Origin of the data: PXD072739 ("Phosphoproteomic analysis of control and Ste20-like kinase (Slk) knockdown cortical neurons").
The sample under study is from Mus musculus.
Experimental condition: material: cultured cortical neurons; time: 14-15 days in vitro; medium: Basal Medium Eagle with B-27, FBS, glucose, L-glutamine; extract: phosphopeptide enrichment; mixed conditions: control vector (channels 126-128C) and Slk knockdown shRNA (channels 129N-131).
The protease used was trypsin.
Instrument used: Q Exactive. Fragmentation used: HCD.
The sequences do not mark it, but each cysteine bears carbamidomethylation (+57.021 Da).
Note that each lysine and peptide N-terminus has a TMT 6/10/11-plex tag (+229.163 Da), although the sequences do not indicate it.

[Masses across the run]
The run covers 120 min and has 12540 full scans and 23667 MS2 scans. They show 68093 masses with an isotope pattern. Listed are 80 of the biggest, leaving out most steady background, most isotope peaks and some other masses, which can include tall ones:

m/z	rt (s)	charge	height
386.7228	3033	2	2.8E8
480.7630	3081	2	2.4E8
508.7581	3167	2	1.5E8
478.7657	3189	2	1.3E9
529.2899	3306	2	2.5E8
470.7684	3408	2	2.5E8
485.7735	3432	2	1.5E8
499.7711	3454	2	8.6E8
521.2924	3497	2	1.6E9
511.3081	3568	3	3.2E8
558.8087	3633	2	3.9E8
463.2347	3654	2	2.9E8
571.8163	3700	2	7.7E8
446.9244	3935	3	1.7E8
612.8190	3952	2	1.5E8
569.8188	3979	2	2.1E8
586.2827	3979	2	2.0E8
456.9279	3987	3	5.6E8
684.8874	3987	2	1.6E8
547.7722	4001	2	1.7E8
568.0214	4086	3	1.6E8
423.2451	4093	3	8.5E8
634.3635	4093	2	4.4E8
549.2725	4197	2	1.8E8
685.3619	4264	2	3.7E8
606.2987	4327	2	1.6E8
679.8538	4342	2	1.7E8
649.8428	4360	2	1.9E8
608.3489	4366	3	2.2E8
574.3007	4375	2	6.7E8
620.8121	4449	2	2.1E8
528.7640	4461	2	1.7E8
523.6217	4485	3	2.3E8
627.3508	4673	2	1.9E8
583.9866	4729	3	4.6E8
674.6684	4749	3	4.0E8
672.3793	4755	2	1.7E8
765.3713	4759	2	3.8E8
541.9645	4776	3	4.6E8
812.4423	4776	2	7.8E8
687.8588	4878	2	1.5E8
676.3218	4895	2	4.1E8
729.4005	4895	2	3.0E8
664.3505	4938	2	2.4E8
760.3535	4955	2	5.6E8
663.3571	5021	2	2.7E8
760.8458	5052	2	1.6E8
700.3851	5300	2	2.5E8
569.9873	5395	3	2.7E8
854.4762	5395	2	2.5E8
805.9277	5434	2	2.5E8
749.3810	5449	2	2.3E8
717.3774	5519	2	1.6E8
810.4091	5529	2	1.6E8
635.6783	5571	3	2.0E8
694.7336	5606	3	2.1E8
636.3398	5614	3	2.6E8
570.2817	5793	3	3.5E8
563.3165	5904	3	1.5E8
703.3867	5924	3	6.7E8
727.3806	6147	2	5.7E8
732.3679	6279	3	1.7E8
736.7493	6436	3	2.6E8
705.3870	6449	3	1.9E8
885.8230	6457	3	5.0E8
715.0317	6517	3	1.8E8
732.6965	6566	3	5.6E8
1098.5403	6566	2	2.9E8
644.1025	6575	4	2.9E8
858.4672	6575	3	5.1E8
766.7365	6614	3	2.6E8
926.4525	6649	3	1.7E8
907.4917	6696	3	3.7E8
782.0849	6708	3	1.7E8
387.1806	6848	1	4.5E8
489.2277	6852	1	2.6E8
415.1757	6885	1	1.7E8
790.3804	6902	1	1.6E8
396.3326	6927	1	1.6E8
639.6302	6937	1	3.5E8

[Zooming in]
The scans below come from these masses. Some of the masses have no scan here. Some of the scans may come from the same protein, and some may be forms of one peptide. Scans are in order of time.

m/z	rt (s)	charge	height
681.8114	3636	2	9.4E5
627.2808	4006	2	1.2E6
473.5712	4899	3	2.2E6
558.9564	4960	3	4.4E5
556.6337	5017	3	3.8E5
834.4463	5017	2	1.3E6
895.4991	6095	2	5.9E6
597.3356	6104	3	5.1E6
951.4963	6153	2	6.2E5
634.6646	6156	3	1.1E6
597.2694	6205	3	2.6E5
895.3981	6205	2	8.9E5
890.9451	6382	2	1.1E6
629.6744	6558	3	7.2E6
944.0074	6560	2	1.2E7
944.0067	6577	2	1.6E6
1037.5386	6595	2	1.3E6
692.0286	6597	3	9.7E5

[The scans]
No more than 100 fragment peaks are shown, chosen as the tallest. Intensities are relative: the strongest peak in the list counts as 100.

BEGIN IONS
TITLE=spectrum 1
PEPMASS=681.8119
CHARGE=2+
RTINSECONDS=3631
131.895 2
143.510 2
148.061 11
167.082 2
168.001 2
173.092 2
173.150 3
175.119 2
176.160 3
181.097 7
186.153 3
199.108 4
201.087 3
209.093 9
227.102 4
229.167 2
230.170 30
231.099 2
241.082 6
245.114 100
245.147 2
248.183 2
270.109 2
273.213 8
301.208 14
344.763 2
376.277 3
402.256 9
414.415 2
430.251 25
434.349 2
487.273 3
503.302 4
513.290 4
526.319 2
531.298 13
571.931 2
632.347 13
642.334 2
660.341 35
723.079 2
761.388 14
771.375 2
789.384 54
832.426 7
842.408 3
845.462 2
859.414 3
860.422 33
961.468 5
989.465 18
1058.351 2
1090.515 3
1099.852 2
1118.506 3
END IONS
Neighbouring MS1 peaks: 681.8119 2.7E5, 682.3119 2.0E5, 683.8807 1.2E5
Interpretation: AETEEAEEPE [99%]
From: Microtubule-associated protein 1B (Map1b, P14873)
Marked peaks:
y1+	148.061
int(EA-CO)	173.092
int(EA)	201.087
y2-H2O+	227.102
whole tag	230.170
int(ET)	231.099
y2+	245.114
a1+	273.213
b1+	301.208
a2+	402.256
b2+	430.251
a3+	503.302
b3-H2O+	513.290
b3+	531.298
a4+	632.347
b4-H2O+	642.334
b4+	660.341
a5+	761.388
b5-H2O+	771.375
b5+	789.384
a6+	832.426
b6-H2O+	842.408
b6+	860.422
a7+	961.468
b7+	989.465
a8+	1090.515
b8+	1118.506

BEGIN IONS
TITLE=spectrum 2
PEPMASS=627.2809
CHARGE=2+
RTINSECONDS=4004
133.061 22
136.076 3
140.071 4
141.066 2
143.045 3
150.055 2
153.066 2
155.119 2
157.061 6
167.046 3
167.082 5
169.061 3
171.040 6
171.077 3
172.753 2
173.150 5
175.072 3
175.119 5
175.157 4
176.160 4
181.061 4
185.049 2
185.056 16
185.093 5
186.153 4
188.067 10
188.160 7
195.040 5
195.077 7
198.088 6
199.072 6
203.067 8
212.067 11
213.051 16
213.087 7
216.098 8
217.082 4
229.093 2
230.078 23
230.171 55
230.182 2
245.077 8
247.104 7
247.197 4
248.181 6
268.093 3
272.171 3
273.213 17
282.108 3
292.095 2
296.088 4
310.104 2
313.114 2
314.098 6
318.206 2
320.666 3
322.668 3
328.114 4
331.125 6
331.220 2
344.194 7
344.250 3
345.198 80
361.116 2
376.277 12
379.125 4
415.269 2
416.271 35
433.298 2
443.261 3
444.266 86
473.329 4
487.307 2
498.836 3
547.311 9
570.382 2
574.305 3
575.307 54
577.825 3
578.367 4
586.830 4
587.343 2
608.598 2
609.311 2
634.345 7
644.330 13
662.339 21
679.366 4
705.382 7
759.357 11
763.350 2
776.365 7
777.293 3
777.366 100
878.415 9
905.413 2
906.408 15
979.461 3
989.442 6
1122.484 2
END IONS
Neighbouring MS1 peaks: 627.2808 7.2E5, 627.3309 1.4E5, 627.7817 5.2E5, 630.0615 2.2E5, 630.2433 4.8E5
Interpretation: DVMSDETNN [99%]
From: Microtubule-associated protein 1B (Map1b, P14873)
Marked peaks:
y1+	133.061
int(SD-CO)	175.072
int(SD-H2O)	185.056
int(TN-H2O)	198.088
int(SD)	203.067
int(TN)	216.098
int(DE-CO)	217.082
y2-H2O+	229.093
y2-NH3+	230.078
whole tag	230.171
int(DE)	245.077
y2+	247.104
y3-NH3+	331.125
b1+	345.198
a2+	416.271
b2+	444.266
a3+	547.311
b3+	575.307
a4+	634.345
b4-H2O+	644.330
b4+	662.339
b5-H2O+	759.357
b5+	777.366
a6+	878.415
b6+	906.408
b7-H2O+	989.442

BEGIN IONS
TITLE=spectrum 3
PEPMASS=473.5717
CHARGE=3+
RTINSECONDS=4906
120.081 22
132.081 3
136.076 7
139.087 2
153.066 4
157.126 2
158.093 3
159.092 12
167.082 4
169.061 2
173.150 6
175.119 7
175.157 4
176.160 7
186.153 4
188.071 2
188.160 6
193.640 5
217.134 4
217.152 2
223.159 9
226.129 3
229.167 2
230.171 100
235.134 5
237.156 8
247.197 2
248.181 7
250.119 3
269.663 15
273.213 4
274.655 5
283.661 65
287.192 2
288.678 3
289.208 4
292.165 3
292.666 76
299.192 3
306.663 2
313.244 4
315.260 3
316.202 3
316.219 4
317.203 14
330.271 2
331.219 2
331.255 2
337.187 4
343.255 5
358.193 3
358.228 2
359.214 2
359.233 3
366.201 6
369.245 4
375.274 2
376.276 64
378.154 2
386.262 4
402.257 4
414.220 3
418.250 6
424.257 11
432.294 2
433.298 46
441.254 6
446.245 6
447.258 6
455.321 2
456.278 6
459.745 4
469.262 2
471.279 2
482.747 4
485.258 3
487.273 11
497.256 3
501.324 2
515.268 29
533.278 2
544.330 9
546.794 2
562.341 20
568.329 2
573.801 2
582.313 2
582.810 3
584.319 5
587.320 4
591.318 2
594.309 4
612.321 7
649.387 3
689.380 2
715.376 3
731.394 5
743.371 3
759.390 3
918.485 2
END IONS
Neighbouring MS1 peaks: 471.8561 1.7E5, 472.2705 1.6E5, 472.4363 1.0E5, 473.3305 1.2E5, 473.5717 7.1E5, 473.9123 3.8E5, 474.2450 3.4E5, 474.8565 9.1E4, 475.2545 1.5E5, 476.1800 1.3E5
Interpretation: SES[Phospho]PFEGK [99%]
From: Microtubule-associated protein 1B (Map1b, P14873)
Marked peaks:
immonium F	120.081
y2++	217.152
whole tag	230.171
a1+	289.208
b1+	317.203
y1+	376.276
a2+	418.250
y2+	433.298
b2+	446.245
b3-H3PO4+	515.268
y3-H2O+	544.330
y3+	562.341
b4-H3PO4+	612.321
b5-H3PO4+	759.390

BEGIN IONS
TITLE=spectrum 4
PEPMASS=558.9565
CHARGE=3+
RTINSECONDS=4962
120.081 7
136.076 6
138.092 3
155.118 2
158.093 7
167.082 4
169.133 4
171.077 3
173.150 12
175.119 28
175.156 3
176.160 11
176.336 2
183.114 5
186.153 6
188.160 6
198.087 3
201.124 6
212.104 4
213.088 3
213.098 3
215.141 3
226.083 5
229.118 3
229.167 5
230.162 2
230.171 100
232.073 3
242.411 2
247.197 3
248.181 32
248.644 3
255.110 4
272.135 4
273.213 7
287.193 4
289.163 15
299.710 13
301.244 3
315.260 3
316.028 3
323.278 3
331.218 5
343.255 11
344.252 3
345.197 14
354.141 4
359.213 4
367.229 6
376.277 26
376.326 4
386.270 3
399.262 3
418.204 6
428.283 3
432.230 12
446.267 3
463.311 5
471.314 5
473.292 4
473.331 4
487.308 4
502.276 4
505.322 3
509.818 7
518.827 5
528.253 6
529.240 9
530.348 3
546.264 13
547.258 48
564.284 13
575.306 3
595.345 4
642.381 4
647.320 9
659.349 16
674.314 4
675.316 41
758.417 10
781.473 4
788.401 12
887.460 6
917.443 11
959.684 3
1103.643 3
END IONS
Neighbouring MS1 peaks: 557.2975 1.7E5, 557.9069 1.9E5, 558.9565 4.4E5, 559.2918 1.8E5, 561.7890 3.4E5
Interpretation: DSDQLEVIQENR [99%]
From: Isoform 5 of E3 ubiquitin-protein ligase UBR4 (Ubr4, A2AN08-5) (or a close relative)
Marked peaks:
y1-NH3+	158.093
y1+	175.119
whole tag	230.171
y2-NH3+	272.135
y2+	289.163
b1+	345.197
y3+	418.204
b2+	432.230
y4-H2O+	528.253
y4+	546.264
b3+	547.258
a4+	647.320
y5+	659.349
b4+	675.316
y6+	758.417
b5+	788.401
y7+	887.460
b6+	917.443

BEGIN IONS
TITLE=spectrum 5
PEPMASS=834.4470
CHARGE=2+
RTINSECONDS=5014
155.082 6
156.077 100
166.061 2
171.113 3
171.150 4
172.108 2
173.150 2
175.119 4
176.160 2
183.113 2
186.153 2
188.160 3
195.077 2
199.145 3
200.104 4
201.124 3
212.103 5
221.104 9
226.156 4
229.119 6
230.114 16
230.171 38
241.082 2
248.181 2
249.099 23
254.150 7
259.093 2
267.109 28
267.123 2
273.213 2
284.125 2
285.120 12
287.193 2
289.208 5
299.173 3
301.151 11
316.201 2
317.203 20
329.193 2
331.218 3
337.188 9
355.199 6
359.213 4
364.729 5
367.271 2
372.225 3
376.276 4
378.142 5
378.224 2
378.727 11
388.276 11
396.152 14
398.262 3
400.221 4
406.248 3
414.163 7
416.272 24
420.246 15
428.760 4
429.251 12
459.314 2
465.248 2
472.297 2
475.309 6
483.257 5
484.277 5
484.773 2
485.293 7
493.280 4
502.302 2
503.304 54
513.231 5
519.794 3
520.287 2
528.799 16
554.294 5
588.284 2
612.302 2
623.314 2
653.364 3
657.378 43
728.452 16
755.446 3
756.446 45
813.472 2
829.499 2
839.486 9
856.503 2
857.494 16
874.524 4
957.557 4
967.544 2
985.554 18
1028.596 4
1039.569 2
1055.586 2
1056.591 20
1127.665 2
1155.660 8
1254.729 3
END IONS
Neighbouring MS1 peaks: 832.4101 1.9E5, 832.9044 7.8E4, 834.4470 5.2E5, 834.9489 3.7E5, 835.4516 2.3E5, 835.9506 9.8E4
Interpretation: SVSPGVTQAVVEEH [99%]
From: Microtubule-associated protein 1B (Map1b, P14873)
Marked peaks:
int(PG)	155.082
y1+	156.077
int(AV)	171.113
int(VV-CO)	171.150
int(QA-CO)	172.108
int(VT-H2O)	183.113
int(VV)	199.145
int(QA)	200.104
int(VT)	201.124
int(TQ-H2O)	212.103
int(VE)	229.119
int(TQ)	230.114
whole tag	230.171
int(EE-H2O)	241.082
int(PGV)	254.150
int(EE)	259.093
y2-H2O+	267.109
y2+	285.120
a1+	289.208
int(QAV)	299.173
int(TQA)	301.151
b1+	317.203
int(PGVT)	355.199
a2+	388.276
y3-H2O+	396.152
b2-H2O+	398.262
int(VTQA)	400.221
y3+	414.163
b2+	416.272
a3+	475.309
int(PGVTQ)	483.257
b3-H2O+	485.293
b3+	503.304
y4+	513.231
int(PGVTQA)	554.294
y5+	612.302
b5+	657.378
a6+	728.452
b6+	756.446
a7+	829.499
b7-H2O+	839.486
b7+	857.494
a8+	957.557
b8-H2O+	967.544
b8+	985.554
a9+	1028.596
b9-NH3+	1039.569
b9+	1056.591
a10+	1127.665
b10+	1155.660
b11+	1254.729

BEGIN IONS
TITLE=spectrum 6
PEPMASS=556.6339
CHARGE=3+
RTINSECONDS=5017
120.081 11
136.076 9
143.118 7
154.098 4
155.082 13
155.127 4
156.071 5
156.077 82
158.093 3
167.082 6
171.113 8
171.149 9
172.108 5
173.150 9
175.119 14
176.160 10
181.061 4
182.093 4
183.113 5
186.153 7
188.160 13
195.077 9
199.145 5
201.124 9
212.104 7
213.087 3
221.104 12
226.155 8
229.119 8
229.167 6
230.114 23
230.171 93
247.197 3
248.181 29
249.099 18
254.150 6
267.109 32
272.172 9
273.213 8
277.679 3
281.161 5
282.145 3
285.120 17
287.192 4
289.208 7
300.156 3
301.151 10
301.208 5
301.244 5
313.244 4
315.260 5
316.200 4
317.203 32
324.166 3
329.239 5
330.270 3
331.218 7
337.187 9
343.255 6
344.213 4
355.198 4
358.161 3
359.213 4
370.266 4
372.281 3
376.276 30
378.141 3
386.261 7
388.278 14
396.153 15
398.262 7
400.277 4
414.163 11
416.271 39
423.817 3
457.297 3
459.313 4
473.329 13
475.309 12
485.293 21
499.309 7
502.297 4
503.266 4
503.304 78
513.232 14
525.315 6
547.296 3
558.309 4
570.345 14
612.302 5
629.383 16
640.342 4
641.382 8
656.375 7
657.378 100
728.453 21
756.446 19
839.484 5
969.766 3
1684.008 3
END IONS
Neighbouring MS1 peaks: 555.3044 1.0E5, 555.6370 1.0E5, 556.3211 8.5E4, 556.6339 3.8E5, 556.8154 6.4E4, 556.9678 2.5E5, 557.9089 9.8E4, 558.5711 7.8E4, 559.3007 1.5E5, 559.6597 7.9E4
Same neutral mass as scan 5, in a different charge state and at about the same time. The peaks in common include that scan's b3+, b5+, b6+, y1+, y2+, y3+, y4+ and y5+.
Interpretation: SVSPGVTQAVVEEH [99%]
From: Microtubule-associated protein 1B (Map1b, P14873)
Marked peaks:
int(AV-CO)	143.118
int(PG)	155.082
y1+	156.077
int(AV)	171.113
int(VV-CO)	171.149
int(VT-H2O)	183.113
int(VV)	199.145
int(VT)	201.124
int(TQ-H2O)	212.104
int(VE)	229.119
int(TQ)	230.114
whole tag	230.171
int(PGV)	254.150
y2-H2O+	267.109
y2+	285.120
a1+	289.208
int(TQA)	301.151
b1+	317.203
int(PGVT)	355.198
int(VEE)	358.161
a2+	388.278
y3-H2O+	396.153
b2-H2O+	398.262
y3+	414.163
b2+	416.271
a3+	475.309
b3-H2O+	485.293
b3+	503.304
y4+	513.232
y5+	612.302
a5+	629.383
b5+	657.378
a6+	728.453
b6+	756.446
b7-H2O+	839.484

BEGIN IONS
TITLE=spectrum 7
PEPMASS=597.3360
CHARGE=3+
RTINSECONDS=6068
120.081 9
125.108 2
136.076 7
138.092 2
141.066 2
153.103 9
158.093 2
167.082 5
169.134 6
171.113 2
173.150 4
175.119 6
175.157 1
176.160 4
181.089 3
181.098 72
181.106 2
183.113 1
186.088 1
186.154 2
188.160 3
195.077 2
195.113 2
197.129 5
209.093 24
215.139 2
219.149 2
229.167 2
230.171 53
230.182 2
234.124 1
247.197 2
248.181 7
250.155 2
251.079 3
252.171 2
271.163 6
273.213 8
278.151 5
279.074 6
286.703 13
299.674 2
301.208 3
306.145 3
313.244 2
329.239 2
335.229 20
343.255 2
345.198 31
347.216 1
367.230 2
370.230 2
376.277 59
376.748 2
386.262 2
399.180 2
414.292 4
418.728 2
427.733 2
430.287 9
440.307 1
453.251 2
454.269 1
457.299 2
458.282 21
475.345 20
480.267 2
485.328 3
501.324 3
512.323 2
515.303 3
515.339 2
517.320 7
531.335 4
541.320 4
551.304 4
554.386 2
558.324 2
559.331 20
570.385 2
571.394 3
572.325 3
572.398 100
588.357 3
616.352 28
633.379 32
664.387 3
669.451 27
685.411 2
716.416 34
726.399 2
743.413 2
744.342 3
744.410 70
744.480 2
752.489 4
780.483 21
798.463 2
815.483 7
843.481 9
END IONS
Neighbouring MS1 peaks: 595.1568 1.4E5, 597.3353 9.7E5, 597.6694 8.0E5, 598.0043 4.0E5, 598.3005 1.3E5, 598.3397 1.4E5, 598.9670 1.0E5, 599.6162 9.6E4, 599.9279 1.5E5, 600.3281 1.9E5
Interpretation: DLTGQVPT[Phospho]PPVK [99%]
From: Microtubule-associated protein 1B (Map1b, P14873)
Marked peaks:
int(GQ-CO)	158.093
int(VP-CO)	169.134
int(GQ)	186.088
int(PP)	195.113
int(VP)	197.129
int(LT)	215.139
whole tag	230.171
int(PT[Phospho]-CO)	251.079
int(PT[Phospho])	279.074
y3++	286.703
y4++	335.229
b1+	345.198
y1+	376.277
y5-H3PO4++	376.748
a2+	430.287
b2+	458.282
y2+	475.345
a3+	531.335
b3-H2O+	541.320
y3-H2O+	554.386
b3+	559.331
y3+	572.398
a4+	588.357
b4+	616.352
y4+	669.451
a5+	716.416
b5-H2O+	726.399
b5+	744.410
y5-H3PO4+	752.489
a6+	815.483
b6+	843.481

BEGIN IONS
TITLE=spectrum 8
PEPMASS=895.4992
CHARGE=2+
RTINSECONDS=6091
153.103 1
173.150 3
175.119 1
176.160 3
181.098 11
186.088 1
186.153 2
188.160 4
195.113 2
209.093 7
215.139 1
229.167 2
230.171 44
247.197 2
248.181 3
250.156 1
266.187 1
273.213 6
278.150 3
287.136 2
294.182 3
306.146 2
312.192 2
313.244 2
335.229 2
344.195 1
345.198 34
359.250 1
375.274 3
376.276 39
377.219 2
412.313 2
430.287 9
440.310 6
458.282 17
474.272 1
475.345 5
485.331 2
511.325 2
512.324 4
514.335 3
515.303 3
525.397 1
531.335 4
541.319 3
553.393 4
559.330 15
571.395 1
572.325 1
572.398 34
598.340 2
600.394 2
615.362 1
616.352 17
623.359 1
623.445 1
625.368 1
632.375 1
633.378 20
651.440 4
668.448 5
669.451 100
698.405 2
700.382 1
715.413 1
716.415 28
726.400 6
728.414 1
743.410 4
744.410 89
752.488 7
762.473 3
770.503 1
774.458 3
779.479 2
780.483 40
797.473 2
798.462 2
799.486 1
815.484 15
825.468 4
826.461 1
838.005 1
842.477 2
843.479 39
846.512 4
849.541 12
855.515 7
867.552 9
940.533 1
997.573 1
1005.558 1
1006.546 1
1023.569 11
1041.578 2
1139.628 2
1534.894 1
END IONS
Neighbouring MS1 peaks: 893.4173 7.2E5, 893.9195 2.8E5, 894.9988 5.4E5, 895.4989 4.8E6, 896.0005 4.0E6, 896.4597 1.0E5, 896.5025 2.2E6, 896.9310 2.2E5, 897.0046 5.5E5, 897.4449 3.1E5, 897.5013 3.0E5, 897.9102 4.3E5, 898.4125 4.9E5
Same neutral mass as scan 7, in a different charge state and at about the same time. Shared peaks include scan 7's b3+, b4+, b5+, b6+, y1+, y2+, y3+ and y4+.
Interpretation: DLTGQVPT[Phospho]PPVK [99%]
From: Microtubule-associated protein 1B (Map1b, P14873)
Marked peaks:
int(GQ)	186.088
int(PP)	195.113
int(LT)	215.139
whole tag	230.171
int(TGQ)	287.136
int(PPV)	294.182
b1+	345.198
y1-NH3+	359.250
y1+	376.276
a2+	430.287
b2+	458.282
y2+	475.345
a3+	531.335
b3-H2O+	541.319
b3+	559.330
y3+	572.398
b4-H2O+	598.340
b4+	616.352
y4-H2O+	651.440
y4+	669.451
a5+	716.415
b5-H2O+	726.400
b5+	744.410
y5-H3PO4+	752.488
a6+	815.484
b6-H2O+	825.468
b6+	843.479
precursor-H3PO4++	846.512
y6-H3PO4+	849.541
b7+	940.533
b8-H3PO4+	1023.569

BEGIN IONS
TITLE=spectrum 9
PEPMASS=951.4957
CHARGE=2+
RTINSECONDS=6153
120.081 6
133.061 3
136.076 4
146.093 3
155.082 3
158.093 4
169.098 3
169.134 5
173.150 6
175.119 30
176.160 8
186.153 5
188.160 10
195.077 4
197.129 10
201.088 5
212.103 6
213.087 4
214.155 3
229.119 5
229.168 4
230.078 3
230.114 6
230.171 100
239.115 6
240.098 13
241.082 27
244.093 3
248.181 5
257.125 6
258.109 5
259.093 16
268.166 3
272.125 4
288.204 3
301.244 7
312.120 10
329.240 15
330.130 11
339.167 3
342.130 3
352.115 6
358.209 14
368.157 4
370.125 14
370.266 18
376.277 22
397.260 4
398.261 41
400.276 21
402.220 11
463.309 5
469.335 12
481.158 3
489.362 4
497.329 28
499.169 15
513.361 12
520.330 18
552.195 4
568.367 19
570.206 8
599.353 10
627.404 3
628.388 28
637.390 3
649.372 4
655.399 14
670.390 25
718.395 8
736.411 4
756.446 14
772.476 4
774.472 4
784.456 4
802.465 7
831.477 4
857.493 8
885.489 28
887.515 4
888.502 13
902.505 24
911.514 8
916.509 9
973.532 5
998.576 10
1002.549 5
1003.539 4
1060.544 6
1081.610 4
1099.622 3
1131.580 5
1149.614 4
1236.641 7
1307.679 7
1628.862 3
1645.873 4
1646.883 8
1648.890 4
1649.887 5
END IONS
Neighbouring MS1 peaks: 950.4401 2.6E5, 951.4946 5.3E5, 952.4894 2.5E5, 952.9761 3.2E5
Interpretation: PAVASFNGLS[Phospho]EGSK [99%]
From: Microtubule-associated protein 1B (Map1b, P14873)
Marked peaks:
immonium F	120.081
whole tag	230.171
a2+	370.266
y1+	376.277
b2+	398.261
y2+	463.309
a3+	469.335
b3+	497.329
y3+	520.330
b4+	568.367
a5+	627.404
b5-H2O+	637.390
y4+	649.372
b5+	655.399
y5-H3PO4+	718.395
a6+	774.472
b6-H2O+	784.456
b6+	802.465
y6-H3PO4+	831.477
y7-H3PO4+	888.502
precursor-H3PO4++	902.505
b7+	916.509
b8+	973.532
y8-H3PO4+	1002.549
y9-H3PO4+	1149.614
y10-H3PO4+	1236.641
y11-H3PO4+	1307.679

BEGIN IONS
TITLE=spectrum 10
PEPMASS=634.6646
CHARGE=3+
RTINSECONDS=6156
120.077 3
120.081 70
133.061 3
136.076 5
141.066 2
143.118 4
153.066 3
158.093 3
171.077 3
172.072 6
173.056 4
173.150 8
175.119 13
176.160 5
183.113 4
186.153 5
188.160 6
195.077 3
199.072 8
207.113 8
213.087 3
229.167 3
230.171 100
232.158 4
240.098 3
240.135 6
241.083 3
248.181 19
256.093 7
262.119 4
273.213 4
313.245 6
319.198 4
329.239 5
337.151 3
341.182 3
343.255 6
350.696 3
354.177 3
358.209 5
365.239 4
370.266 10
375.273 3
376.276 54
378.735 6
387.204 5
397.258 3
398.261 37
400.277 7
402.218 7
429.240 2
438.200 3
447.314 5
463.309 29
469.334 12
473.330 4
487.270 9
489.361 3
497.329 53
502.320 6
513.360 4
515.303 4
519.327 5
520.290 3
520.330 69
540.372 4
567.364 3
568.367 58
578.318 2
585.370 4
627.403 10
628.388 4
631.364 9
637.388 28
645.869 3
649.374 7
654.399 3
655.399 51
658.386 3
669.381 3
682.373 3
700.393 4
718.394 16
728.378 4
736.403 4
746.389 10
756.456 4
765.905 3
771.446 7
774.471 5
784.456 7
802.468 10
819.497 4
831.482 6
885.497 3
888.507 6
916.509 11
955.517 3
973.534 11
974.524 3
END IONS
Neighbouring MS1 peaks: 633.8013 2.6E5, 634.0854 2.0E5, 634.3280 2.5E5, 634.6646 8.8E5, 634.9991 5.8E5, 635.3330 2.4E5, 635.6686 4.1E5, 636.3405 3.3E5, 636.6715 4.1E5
Same neutral mass as scan 9, in a different charge state and at about the same time. Recurring here: scan 9's b5+, b6+, b7+, b8+, y1+, y2+, y3+ and y4+.
Interpretation: PAVASFNGLS[Phospho]EGSK [99%]
From: Microtubule-associated protein 1B (Map1b, P14873)
Marked peaks:
immonium F	120.081
int(NG)	172.072
whole tag	230.171
y2++	232.158
int(FN)	262.119
a2+	370.266
y1+	376.276
b2+	398.261
y2+	463.309
a3+	469.334
b3+	497.329
y3-H2O+	502.320
y3+	520.330
a4+	540.372
b4+	568.367
a5+	627.403
y4-H2O+	631.364
b5-H2O+	637.388
y4+	649.374
b5+	655.399
y5-H3PO4+	718.394
a6+	774.471
b6-H2O+	784.456
b6+	802.468
y6-H3PO4+	831.482
y7-H3PO4+	888.507
b7+	916.509
b8-H2O+	955.517
b8+	973.534

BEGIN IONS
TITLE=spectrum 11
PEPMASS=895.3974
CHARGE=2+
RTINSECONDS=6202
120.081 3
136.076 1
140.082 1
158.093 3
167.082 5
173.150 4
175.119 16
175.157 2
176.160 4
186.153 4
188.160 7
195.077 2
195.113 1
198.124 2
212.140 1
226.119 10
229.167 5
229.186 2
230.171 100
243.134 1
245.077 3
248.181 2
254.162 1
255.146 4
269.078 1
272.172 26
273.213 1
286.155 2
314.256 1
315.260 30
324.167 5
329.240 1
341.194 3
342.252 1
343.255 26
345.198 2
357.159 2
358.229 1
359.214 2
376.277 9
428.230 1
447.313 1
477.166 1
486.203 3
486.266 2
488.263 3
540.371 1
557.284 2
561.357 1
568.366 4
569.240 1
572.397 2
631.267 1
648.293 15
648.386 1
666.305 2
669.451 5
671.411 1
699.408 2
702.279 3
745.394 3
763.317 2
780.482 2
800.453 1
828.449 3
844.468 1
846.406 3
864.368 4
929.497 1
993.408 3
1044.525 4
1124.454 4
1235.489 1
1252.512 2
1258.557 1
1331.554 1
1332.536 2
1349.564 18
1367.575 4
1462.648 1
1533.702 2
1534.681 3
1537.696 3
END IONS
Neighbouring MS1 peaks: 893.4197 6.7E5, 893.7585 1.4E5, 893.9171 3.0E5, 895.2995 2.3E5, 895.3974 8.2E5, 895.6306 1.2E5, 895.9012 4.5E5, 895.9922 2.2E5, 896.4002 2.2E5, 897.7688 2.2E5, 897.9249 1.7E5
Interpretation: LPQMETDCFS[Phospho]PR [99%]
From: Isoform 5 of E3 ubiquitin-protein ligase UBR4 (Ubr4, A2AN08-5)
Marked peaks:
immonium F	120.081
y1-NH3+	158.093
y1+	175.119
int(PQ-CO)	198.124
int(PQ)	226.119
whole tag	230.171
y2-H2O+	254.162
y2-NH3+	255.146
y2+	272.172
a1+	315.260
y3-H3PO4+	341.194
b1+	343.255
int(PQM)	357.159
int(METD)	477.166
int(PQME)	486.203
y4-H3PO4+	488.263
a3+	540.371
b3+	568.366
y5-H3PO4+	648.293
a4+	671.411
b4+	699.408
int(PQMETD)	702.279
y6-H3PO4+	763.317
a5+	800.453
b5+	828.449
precursor-H3PO4++	846.406
y7-H3PO4+	864.368
b6+	929.497
y8-H3PO4+	993.408
b7+	1044.525
y9-H3PO4+	1124.454
y10-H3PO4+	1252.512
y11-H3PO4+	1349.564

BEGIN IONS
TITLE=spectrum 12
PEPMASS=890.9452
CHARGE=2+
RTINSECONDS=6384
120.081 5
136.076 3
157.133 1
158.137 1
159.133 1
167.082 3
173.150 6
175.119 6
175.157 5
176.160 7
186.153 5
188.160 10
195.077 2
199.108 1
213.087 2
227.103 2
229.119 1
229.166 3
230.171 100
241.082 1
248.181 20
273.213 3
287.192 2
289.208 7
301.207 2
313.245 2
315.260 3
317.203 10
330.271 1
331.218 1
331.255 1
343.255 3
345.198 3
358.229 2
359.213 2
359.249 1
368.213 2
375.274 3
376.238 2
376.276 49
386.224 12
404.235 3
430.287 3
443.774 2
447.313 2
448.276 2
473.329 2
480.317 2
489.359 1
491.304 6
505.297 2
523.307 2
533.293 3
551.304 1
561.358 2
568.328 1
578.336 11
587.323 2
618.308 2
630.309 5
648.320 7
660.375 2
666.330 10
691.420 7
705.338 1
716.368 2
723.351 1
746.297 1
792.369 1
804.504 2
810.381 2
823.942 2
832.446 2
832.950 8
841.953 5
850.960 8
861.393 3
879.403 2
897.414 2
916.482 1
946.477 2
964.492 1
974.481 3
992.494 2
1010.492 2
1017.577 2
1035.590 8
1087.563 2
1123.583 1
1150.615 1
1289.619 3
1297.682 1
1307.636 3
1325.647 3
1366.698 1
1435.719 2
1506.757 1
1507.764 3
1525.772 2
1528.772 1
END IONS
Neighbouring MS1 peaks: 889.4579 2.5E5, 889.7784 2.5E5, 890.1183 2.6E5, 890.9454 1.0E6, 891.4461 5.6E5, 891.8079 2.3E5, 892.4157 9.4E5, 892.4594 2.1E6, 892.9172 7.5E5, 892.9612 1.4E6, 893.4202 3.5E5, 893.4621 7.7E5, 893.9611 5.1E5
Interpretation: SSFDGSS[Phospho]LLSDK [60%]; or SS[Phospho]FDGSSLLSDK [30%]; or SSFDGS[Phospho]SLLSDK [10%]
The doubt is over which residue is modified.
From: GRAM domain-containing protein 2B (Gramd2b, Q6PEM6)
Marked peaks for the first candidate:
immonium F	120.081
whole tag	230.171
a1+	289.208
b1+	317.203
y1-NH3+	359.249
a2+	376.238
y1+	376.276
b2-H2O+	386.224
b2+	404.235
y2+	491.304
a3+	523.307
b3-H2O+	533.293
b3+	551.304
y3+	578.336
b4-H2O+	648.320
b4+	666.330
y4+	691.420
b5-H2O+	705.338
b5+	723.351
b6-H2O+	792.369
y5+	804.504
b6+	810.381
precursor-H3PO4++	841.953
b7-H3PO4+	879.403
b8-H3PO4+	992.494
y8-H3PO4+	1017.577
b11-H3PO4+	1307.636
y11-H3PO4+	1366.698

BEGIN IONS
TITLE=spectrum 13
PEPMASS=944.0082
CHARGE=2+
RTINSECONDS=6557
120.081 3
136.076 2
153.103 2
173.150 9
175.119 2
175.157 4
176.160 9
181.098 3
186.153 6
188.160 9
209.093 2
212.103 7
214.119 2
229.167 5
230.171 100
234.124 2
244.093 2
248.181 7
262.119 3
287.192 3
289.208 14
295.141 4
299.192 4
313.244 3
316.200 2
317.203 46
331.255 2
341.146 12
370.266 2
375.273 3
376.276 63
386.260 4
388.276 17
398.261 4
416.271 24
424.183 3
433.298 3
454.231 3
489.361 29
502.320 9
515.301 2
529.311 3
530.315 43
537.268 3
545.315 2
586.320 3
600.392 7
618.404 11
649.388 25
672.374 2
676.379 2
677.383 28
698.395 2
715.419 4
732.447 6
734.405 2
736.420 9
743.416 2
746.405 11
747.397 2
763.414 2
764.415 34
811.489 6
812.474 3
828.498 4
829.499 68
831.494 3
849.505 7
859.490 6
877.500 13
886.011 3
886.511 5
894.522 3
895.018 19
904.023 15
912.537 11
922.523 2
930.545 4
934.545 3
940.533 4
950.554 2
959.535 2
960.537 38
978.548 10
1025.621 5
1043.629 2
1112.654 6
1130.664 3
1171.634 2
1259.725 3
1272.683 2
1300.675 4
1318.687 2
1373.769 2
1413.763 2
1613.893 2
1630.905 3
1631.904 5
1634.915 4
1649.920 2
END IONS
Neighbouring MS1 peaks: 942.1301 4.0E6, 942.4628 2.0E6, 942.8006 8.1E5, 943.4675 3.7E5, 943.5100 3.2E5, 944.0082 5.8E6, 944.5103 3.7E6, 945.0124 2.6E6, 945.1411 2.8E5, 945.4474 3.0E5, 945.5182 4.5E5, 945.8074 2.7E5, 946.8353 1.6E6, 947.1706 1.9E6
Interpretation: SVNFSLT[Phospho]PNEIK [99%]
From: Microtubule-associated protein 1B (Map1b, P14873)
Marked peaks:
immonium F	120.081
int(PN)	212.103
int(VN)	214.119
whole tag	230.171
int(NF-CO)	234.124
int(NE)	244.093
int(NF)	262.119
a1+	289.208
b1+	317.203
int(PNE)	341.146
y1+	376.276
a2+	388.276
b2-H2O+	398.261
b2+	416.271
int(PNEI)	454.231
y2+	489.361
a3+	502.320
b3+	530.315
y3-H2O+	600.392
y3+	618.404
a4+	649.388
b4+	677.383
y4-NH3+	715.419
y4+	732.447
a5+	736.420
b5-H2O+	746.405
b5+	764.415
y5-H2O+	811.489
y5-NH3+	812.474
y5+	829.499
a6+	849.505
b6-H2O+	859.490
b6+	877.500
precursor-H3PO4++	895.018
y6-H3PO4+	912.537
b7-H3PO4+	960.537
y7-H3PO4+	1025.621
y8-H3PO4+	1112.654
b9-H3PO4+	1171.634
y9-H3PO4+	1259.725
b10-H3PO4+	1300.675
y10-H3PO4+	1373.769
b11-H3PO4+	1413.763

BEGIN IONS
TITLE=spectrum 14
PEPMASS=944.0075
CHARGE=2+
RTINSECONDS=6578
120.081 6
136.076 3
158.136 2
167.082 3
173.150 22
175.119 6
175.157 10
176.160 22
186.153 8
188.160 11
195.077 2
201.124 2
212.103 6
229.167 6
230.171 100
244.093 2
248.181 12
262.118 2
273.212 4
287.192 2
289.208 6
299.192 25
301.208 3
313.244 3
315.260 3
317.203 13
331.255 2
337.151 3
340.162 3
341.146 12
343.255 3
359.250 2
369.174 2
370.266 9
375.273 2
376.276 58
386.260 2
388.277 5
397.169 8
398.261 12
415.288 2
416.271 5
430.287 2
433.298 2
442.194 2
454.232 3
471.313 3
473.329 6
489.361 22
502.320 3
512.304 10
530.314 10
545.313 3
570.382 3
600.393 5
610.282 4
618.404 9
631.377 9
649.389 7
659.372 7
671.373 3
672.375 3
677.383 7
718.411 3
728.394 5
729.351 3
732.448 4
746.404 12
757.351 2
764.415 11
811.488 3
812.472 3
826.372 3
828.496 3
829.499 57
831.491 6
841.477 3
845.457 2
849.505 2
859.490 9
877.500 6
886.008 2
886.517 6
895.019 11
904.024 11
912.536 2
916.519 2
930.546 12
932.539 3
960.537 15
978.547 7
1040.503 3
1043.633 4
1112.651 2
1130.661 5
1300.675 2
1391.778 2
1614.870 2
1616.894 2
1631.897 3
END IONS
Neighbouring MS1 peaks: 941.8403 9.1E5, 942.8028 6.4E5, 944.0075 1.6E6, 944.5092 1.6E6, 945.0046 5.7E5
Same precursor as scan 13 and at about the same time. A modification may sit on another residue here, which would move the fragments between the two sites. The peaks in common include that scan's y1+, y2+, y3+, y4+ and y5+.
Interpretation: S[Phospho]VNFSLTPNEIK [99%]
From: Microtubule-associated protein 1B (Map1b, P14873)
Marked peaks:
immonium F	120.081
whole tag	230.171
int(PNE)	341.146
y1-NH3+	359.250
a1+	369.174
y1+	376.276
b1+	397.169
b2-H3PO4+	398.261
int(TPNE)	442.194
int(PNEI)	454.232
y2+	489.361
b3-H3PO4+	512.304
y3-H2O+	600.393
b3+	610.282
y3+	618.404
b4-H3PO4+	659.372
a4+	729.351
y4+	732.448
b5-H3PO4+	746.404
b4+	757.351
y5-H2O+	811.488
y5-NH3+	812.472
b5-H2O+	826.372
y5+	829.499
b6-H3PO4+	859.490
precursor-H3PO4++	895.019
y6-H2O+	912.536
y6+	930.546
b7-H3PO4+	960.537
b7-H2O+	1040.503
y7+	1043.633
y8-H2O+	1112.651
y8+	1130.661
b10-H3PO4+	1300.675
y10+	1391.778

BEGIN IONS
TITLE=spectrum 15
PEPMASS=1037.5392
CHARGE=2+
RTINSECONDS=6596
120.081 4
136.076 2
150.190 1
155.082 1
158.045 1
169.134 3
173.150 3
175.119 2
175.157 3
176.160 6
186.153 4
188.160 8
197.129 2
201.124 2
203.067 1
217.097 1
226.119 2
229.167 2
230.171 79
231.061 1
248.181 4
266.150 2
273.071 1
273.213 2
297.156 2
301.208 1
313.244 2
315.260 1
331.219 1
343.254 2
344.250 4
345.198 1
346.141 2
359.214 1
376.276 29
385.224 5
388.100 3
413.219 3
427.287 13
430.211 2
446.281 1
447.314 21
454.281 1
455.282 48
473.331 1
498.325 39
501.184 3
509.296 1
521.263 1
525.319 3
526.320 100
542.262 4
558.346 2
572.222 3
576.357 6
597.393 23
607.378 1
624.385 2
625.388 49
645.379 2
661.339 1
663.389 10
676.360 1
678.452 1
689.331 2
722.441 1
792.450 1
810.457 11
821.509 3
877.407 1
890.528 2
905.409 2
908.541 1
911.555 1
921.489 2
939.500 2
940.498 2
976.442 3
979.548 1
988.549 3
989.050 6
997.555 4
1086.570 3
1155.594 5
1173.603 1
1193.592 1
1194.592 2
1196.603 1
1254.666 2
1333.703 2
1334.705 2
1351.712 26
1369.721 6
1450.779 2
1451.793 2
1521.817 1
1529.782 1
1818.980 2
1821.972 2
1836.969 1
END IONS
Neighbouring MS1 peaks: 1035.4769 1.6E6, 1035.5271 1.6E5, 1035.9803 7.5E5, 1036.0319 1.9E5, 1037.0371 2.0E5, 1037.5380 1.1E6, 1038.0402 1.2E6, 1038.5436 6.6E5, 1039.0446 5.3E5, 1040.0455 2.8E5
Interpretation: PQAVPVS[Phospho]FEFSEAK [99%]
From: Microtubule-associated protein 1B (Map1b, P14873)
Marked peaks:
immonium F	120.081
int(VP-CO)	169.134
int(VP)	197.129
whole tag	230.171
y1+	376.276
a2+	427.287
y2+	447.314
b2+	455.282
a3+	498.325
b3-NH3+	509.296
b3+	526.320
y3-H2O+	558.346
y3+	576.357
a4+	597.393
b4-H2O+	607.378
b4+	625.388
y4-H2O+	645.379
y4+	663.389
y10-H3PO4++	676.360
b5+	722.441
y5-H2O+	792.450
y5+	810.457
b6+	821.509
b7-H3PO4+	890.528
y6-H2O+	921.489
y6+	939.500
y6+ iso1	940.498
precursor-H3PO4++	988.549
precursor-H3PO4++ iso1	989.050
y7+	1086.570
y8-H3PO4+	1155.594
y9-H3PO4+	1254.666
y10-H3PO4+	1351.712
y11-H3PO4+	1450.779
y11-H3PO4+ iso1	1451.793
y12-H3PO4+	1521.817
b12-H3PO4+	1529.782

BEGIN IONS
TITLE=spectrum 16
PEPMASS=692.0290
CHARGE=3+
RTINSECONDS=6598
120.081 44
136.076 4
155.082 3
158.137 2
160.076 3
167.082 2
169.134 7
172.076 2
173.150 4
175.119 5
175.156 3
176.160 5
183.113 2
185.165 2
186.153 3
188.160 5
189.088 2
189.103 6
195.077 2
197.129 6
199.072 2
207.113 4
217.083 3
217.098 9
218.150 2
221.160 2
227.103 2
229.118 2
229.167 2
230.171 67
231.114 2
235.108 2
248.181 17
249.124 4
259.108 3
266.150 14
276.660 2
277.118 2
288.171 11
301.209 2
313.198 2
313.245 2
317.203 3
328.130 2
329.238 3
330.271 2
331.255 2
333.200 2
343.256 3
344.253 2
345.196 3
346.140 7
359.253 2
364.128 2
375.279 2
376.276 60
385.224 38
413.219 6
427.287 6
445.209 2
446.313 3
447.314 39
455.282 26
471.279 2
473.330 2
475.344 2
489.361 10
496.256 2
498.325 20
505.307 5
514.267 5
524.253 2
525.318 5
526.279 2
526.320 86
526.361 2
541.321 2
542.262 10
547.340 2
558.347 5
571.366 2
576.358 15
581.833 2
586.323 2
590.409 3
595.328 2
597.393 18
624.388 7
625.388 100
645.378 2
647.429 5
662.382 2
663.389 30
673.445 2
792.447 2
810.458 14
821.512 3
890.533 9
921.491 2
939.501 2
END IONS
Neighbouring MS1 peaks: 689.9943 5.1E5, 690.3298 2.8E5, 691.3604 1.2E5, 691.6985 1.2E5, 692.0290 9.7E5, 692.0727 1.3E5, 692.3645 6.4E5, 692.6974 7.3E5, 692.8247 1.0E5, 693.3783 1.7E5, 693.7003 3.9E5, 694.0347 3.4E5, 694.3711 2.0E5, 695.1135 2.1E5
The same neutral mass as scan 15, in a different charge state and at about the same time. The peaks in common include scan 15's b4+, b6+, y1+, y2+, y3+, y4+, y5+ and y6+.
Interpretation: PQAVPVS[Phospho]FEFSEAK [99%]
From: Microtubule-associated protein 1B (Map1b, P14873)
Marked peaks:
immonium F	120.081
int(VP-CO)	169.134
int(SE-CO)	189.088
int(VP)	197.129
int(SE-H2O)	199.072
int(FS-CO)	207.113
int(SE)	217.083
int(FS-H2O)	217.098
whole tag	230.171
int(FS)	235.108
int(FE-CO)	249.124
int(FE-H2O)	259.108
int(FE)	277.118
y1-NH3+	359.253
int(PVS[Phospho])	364.128
y1+	376.276
a2+	427.287
y2+	447.314
b2+	455.282
a3+	498.325
b3+	526.320
y3-H2O+	558.347
y3+	576.358
a4+	597.393
b4+	625.388
y4-H2O+	645.378
y4+	663.389
y5-H2O+	792.447
y5+	810.458
b6+	821.512
b7-H3PO4+	890.533
y6-H2O+	921.491
y6+	939.501

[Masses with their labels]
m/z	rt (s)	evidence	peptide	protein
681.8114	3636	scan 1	AETEEAEEPE	Map1b
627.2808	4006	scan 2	DVMSDETNN	Map1b
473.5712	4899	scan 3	SES[Phospho]PFEGK	Map1b
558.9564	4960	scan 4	DSDQLEVIQENR	Ubr4 (or a close relative)
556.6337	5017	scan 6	SVSPGVTQAVVEEH	Map1b
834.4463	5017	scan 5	SVSPGVTQAVVEEH	Map1b
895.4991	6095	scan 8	DLTGQVPT[Phospho]PPVK	Map1b
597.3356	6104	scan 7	DLTGQVPT[Phospho]PPVK	Map1b
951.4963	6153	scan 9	PAVASFNGLS[Phospho]EGSK	Map1b
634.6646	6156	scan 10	PAVASFNGLS[Phospho]EGSK	Map1b
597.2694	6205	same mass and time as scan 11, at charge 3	LPQMETDCFS[Phospho]PR	Ubr4
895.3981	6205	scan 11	LPQMETDCFS[Phospho]PR	Ubr4
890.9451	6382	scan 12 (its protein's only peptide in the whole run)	SSFDGSS[Phospho]LLSDK (site uncertain)	Gramd2b (rests on one peptide)
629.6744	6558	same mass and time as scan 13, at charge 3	SVNFSLT[Phospho]PNEIK	Map1b
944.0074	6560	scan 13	SVNFSLT[Phospho]PNEIK	Map1b
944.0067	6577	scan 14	S[Phospho]VNFSLTPNEIK	Map1b
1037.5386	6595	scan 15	PQAVPVS[Phospho]FEFSEAK	Map1b
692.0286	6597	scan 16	PQAVPVS[Phospho]FEFSEAK	Map1b

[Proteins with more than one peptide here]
- Scans 1, 2, 3, 5, 6, 7, 8, 9, 10, 13, 14, 15 and 16: 8 peptides of Microtubule-associated protein 1B (Map1b, P14873). These scans cover residues 520-531, 943-952, 1138-1146, 1174-1187, 1271-1282, 1291-1304, 1351-1364 and 1420-1427 of its 2464 residues.
- Scans 4 and 11: 2 peptides of Isoform 5 of E3 ubiquitin-protein ligase UBR4 (Ubr4, A2AN08-5). These scans cover residues 1477-1488 and 2594-2605 of its 5208 residues. 1 of the peptides could also come from a close relative.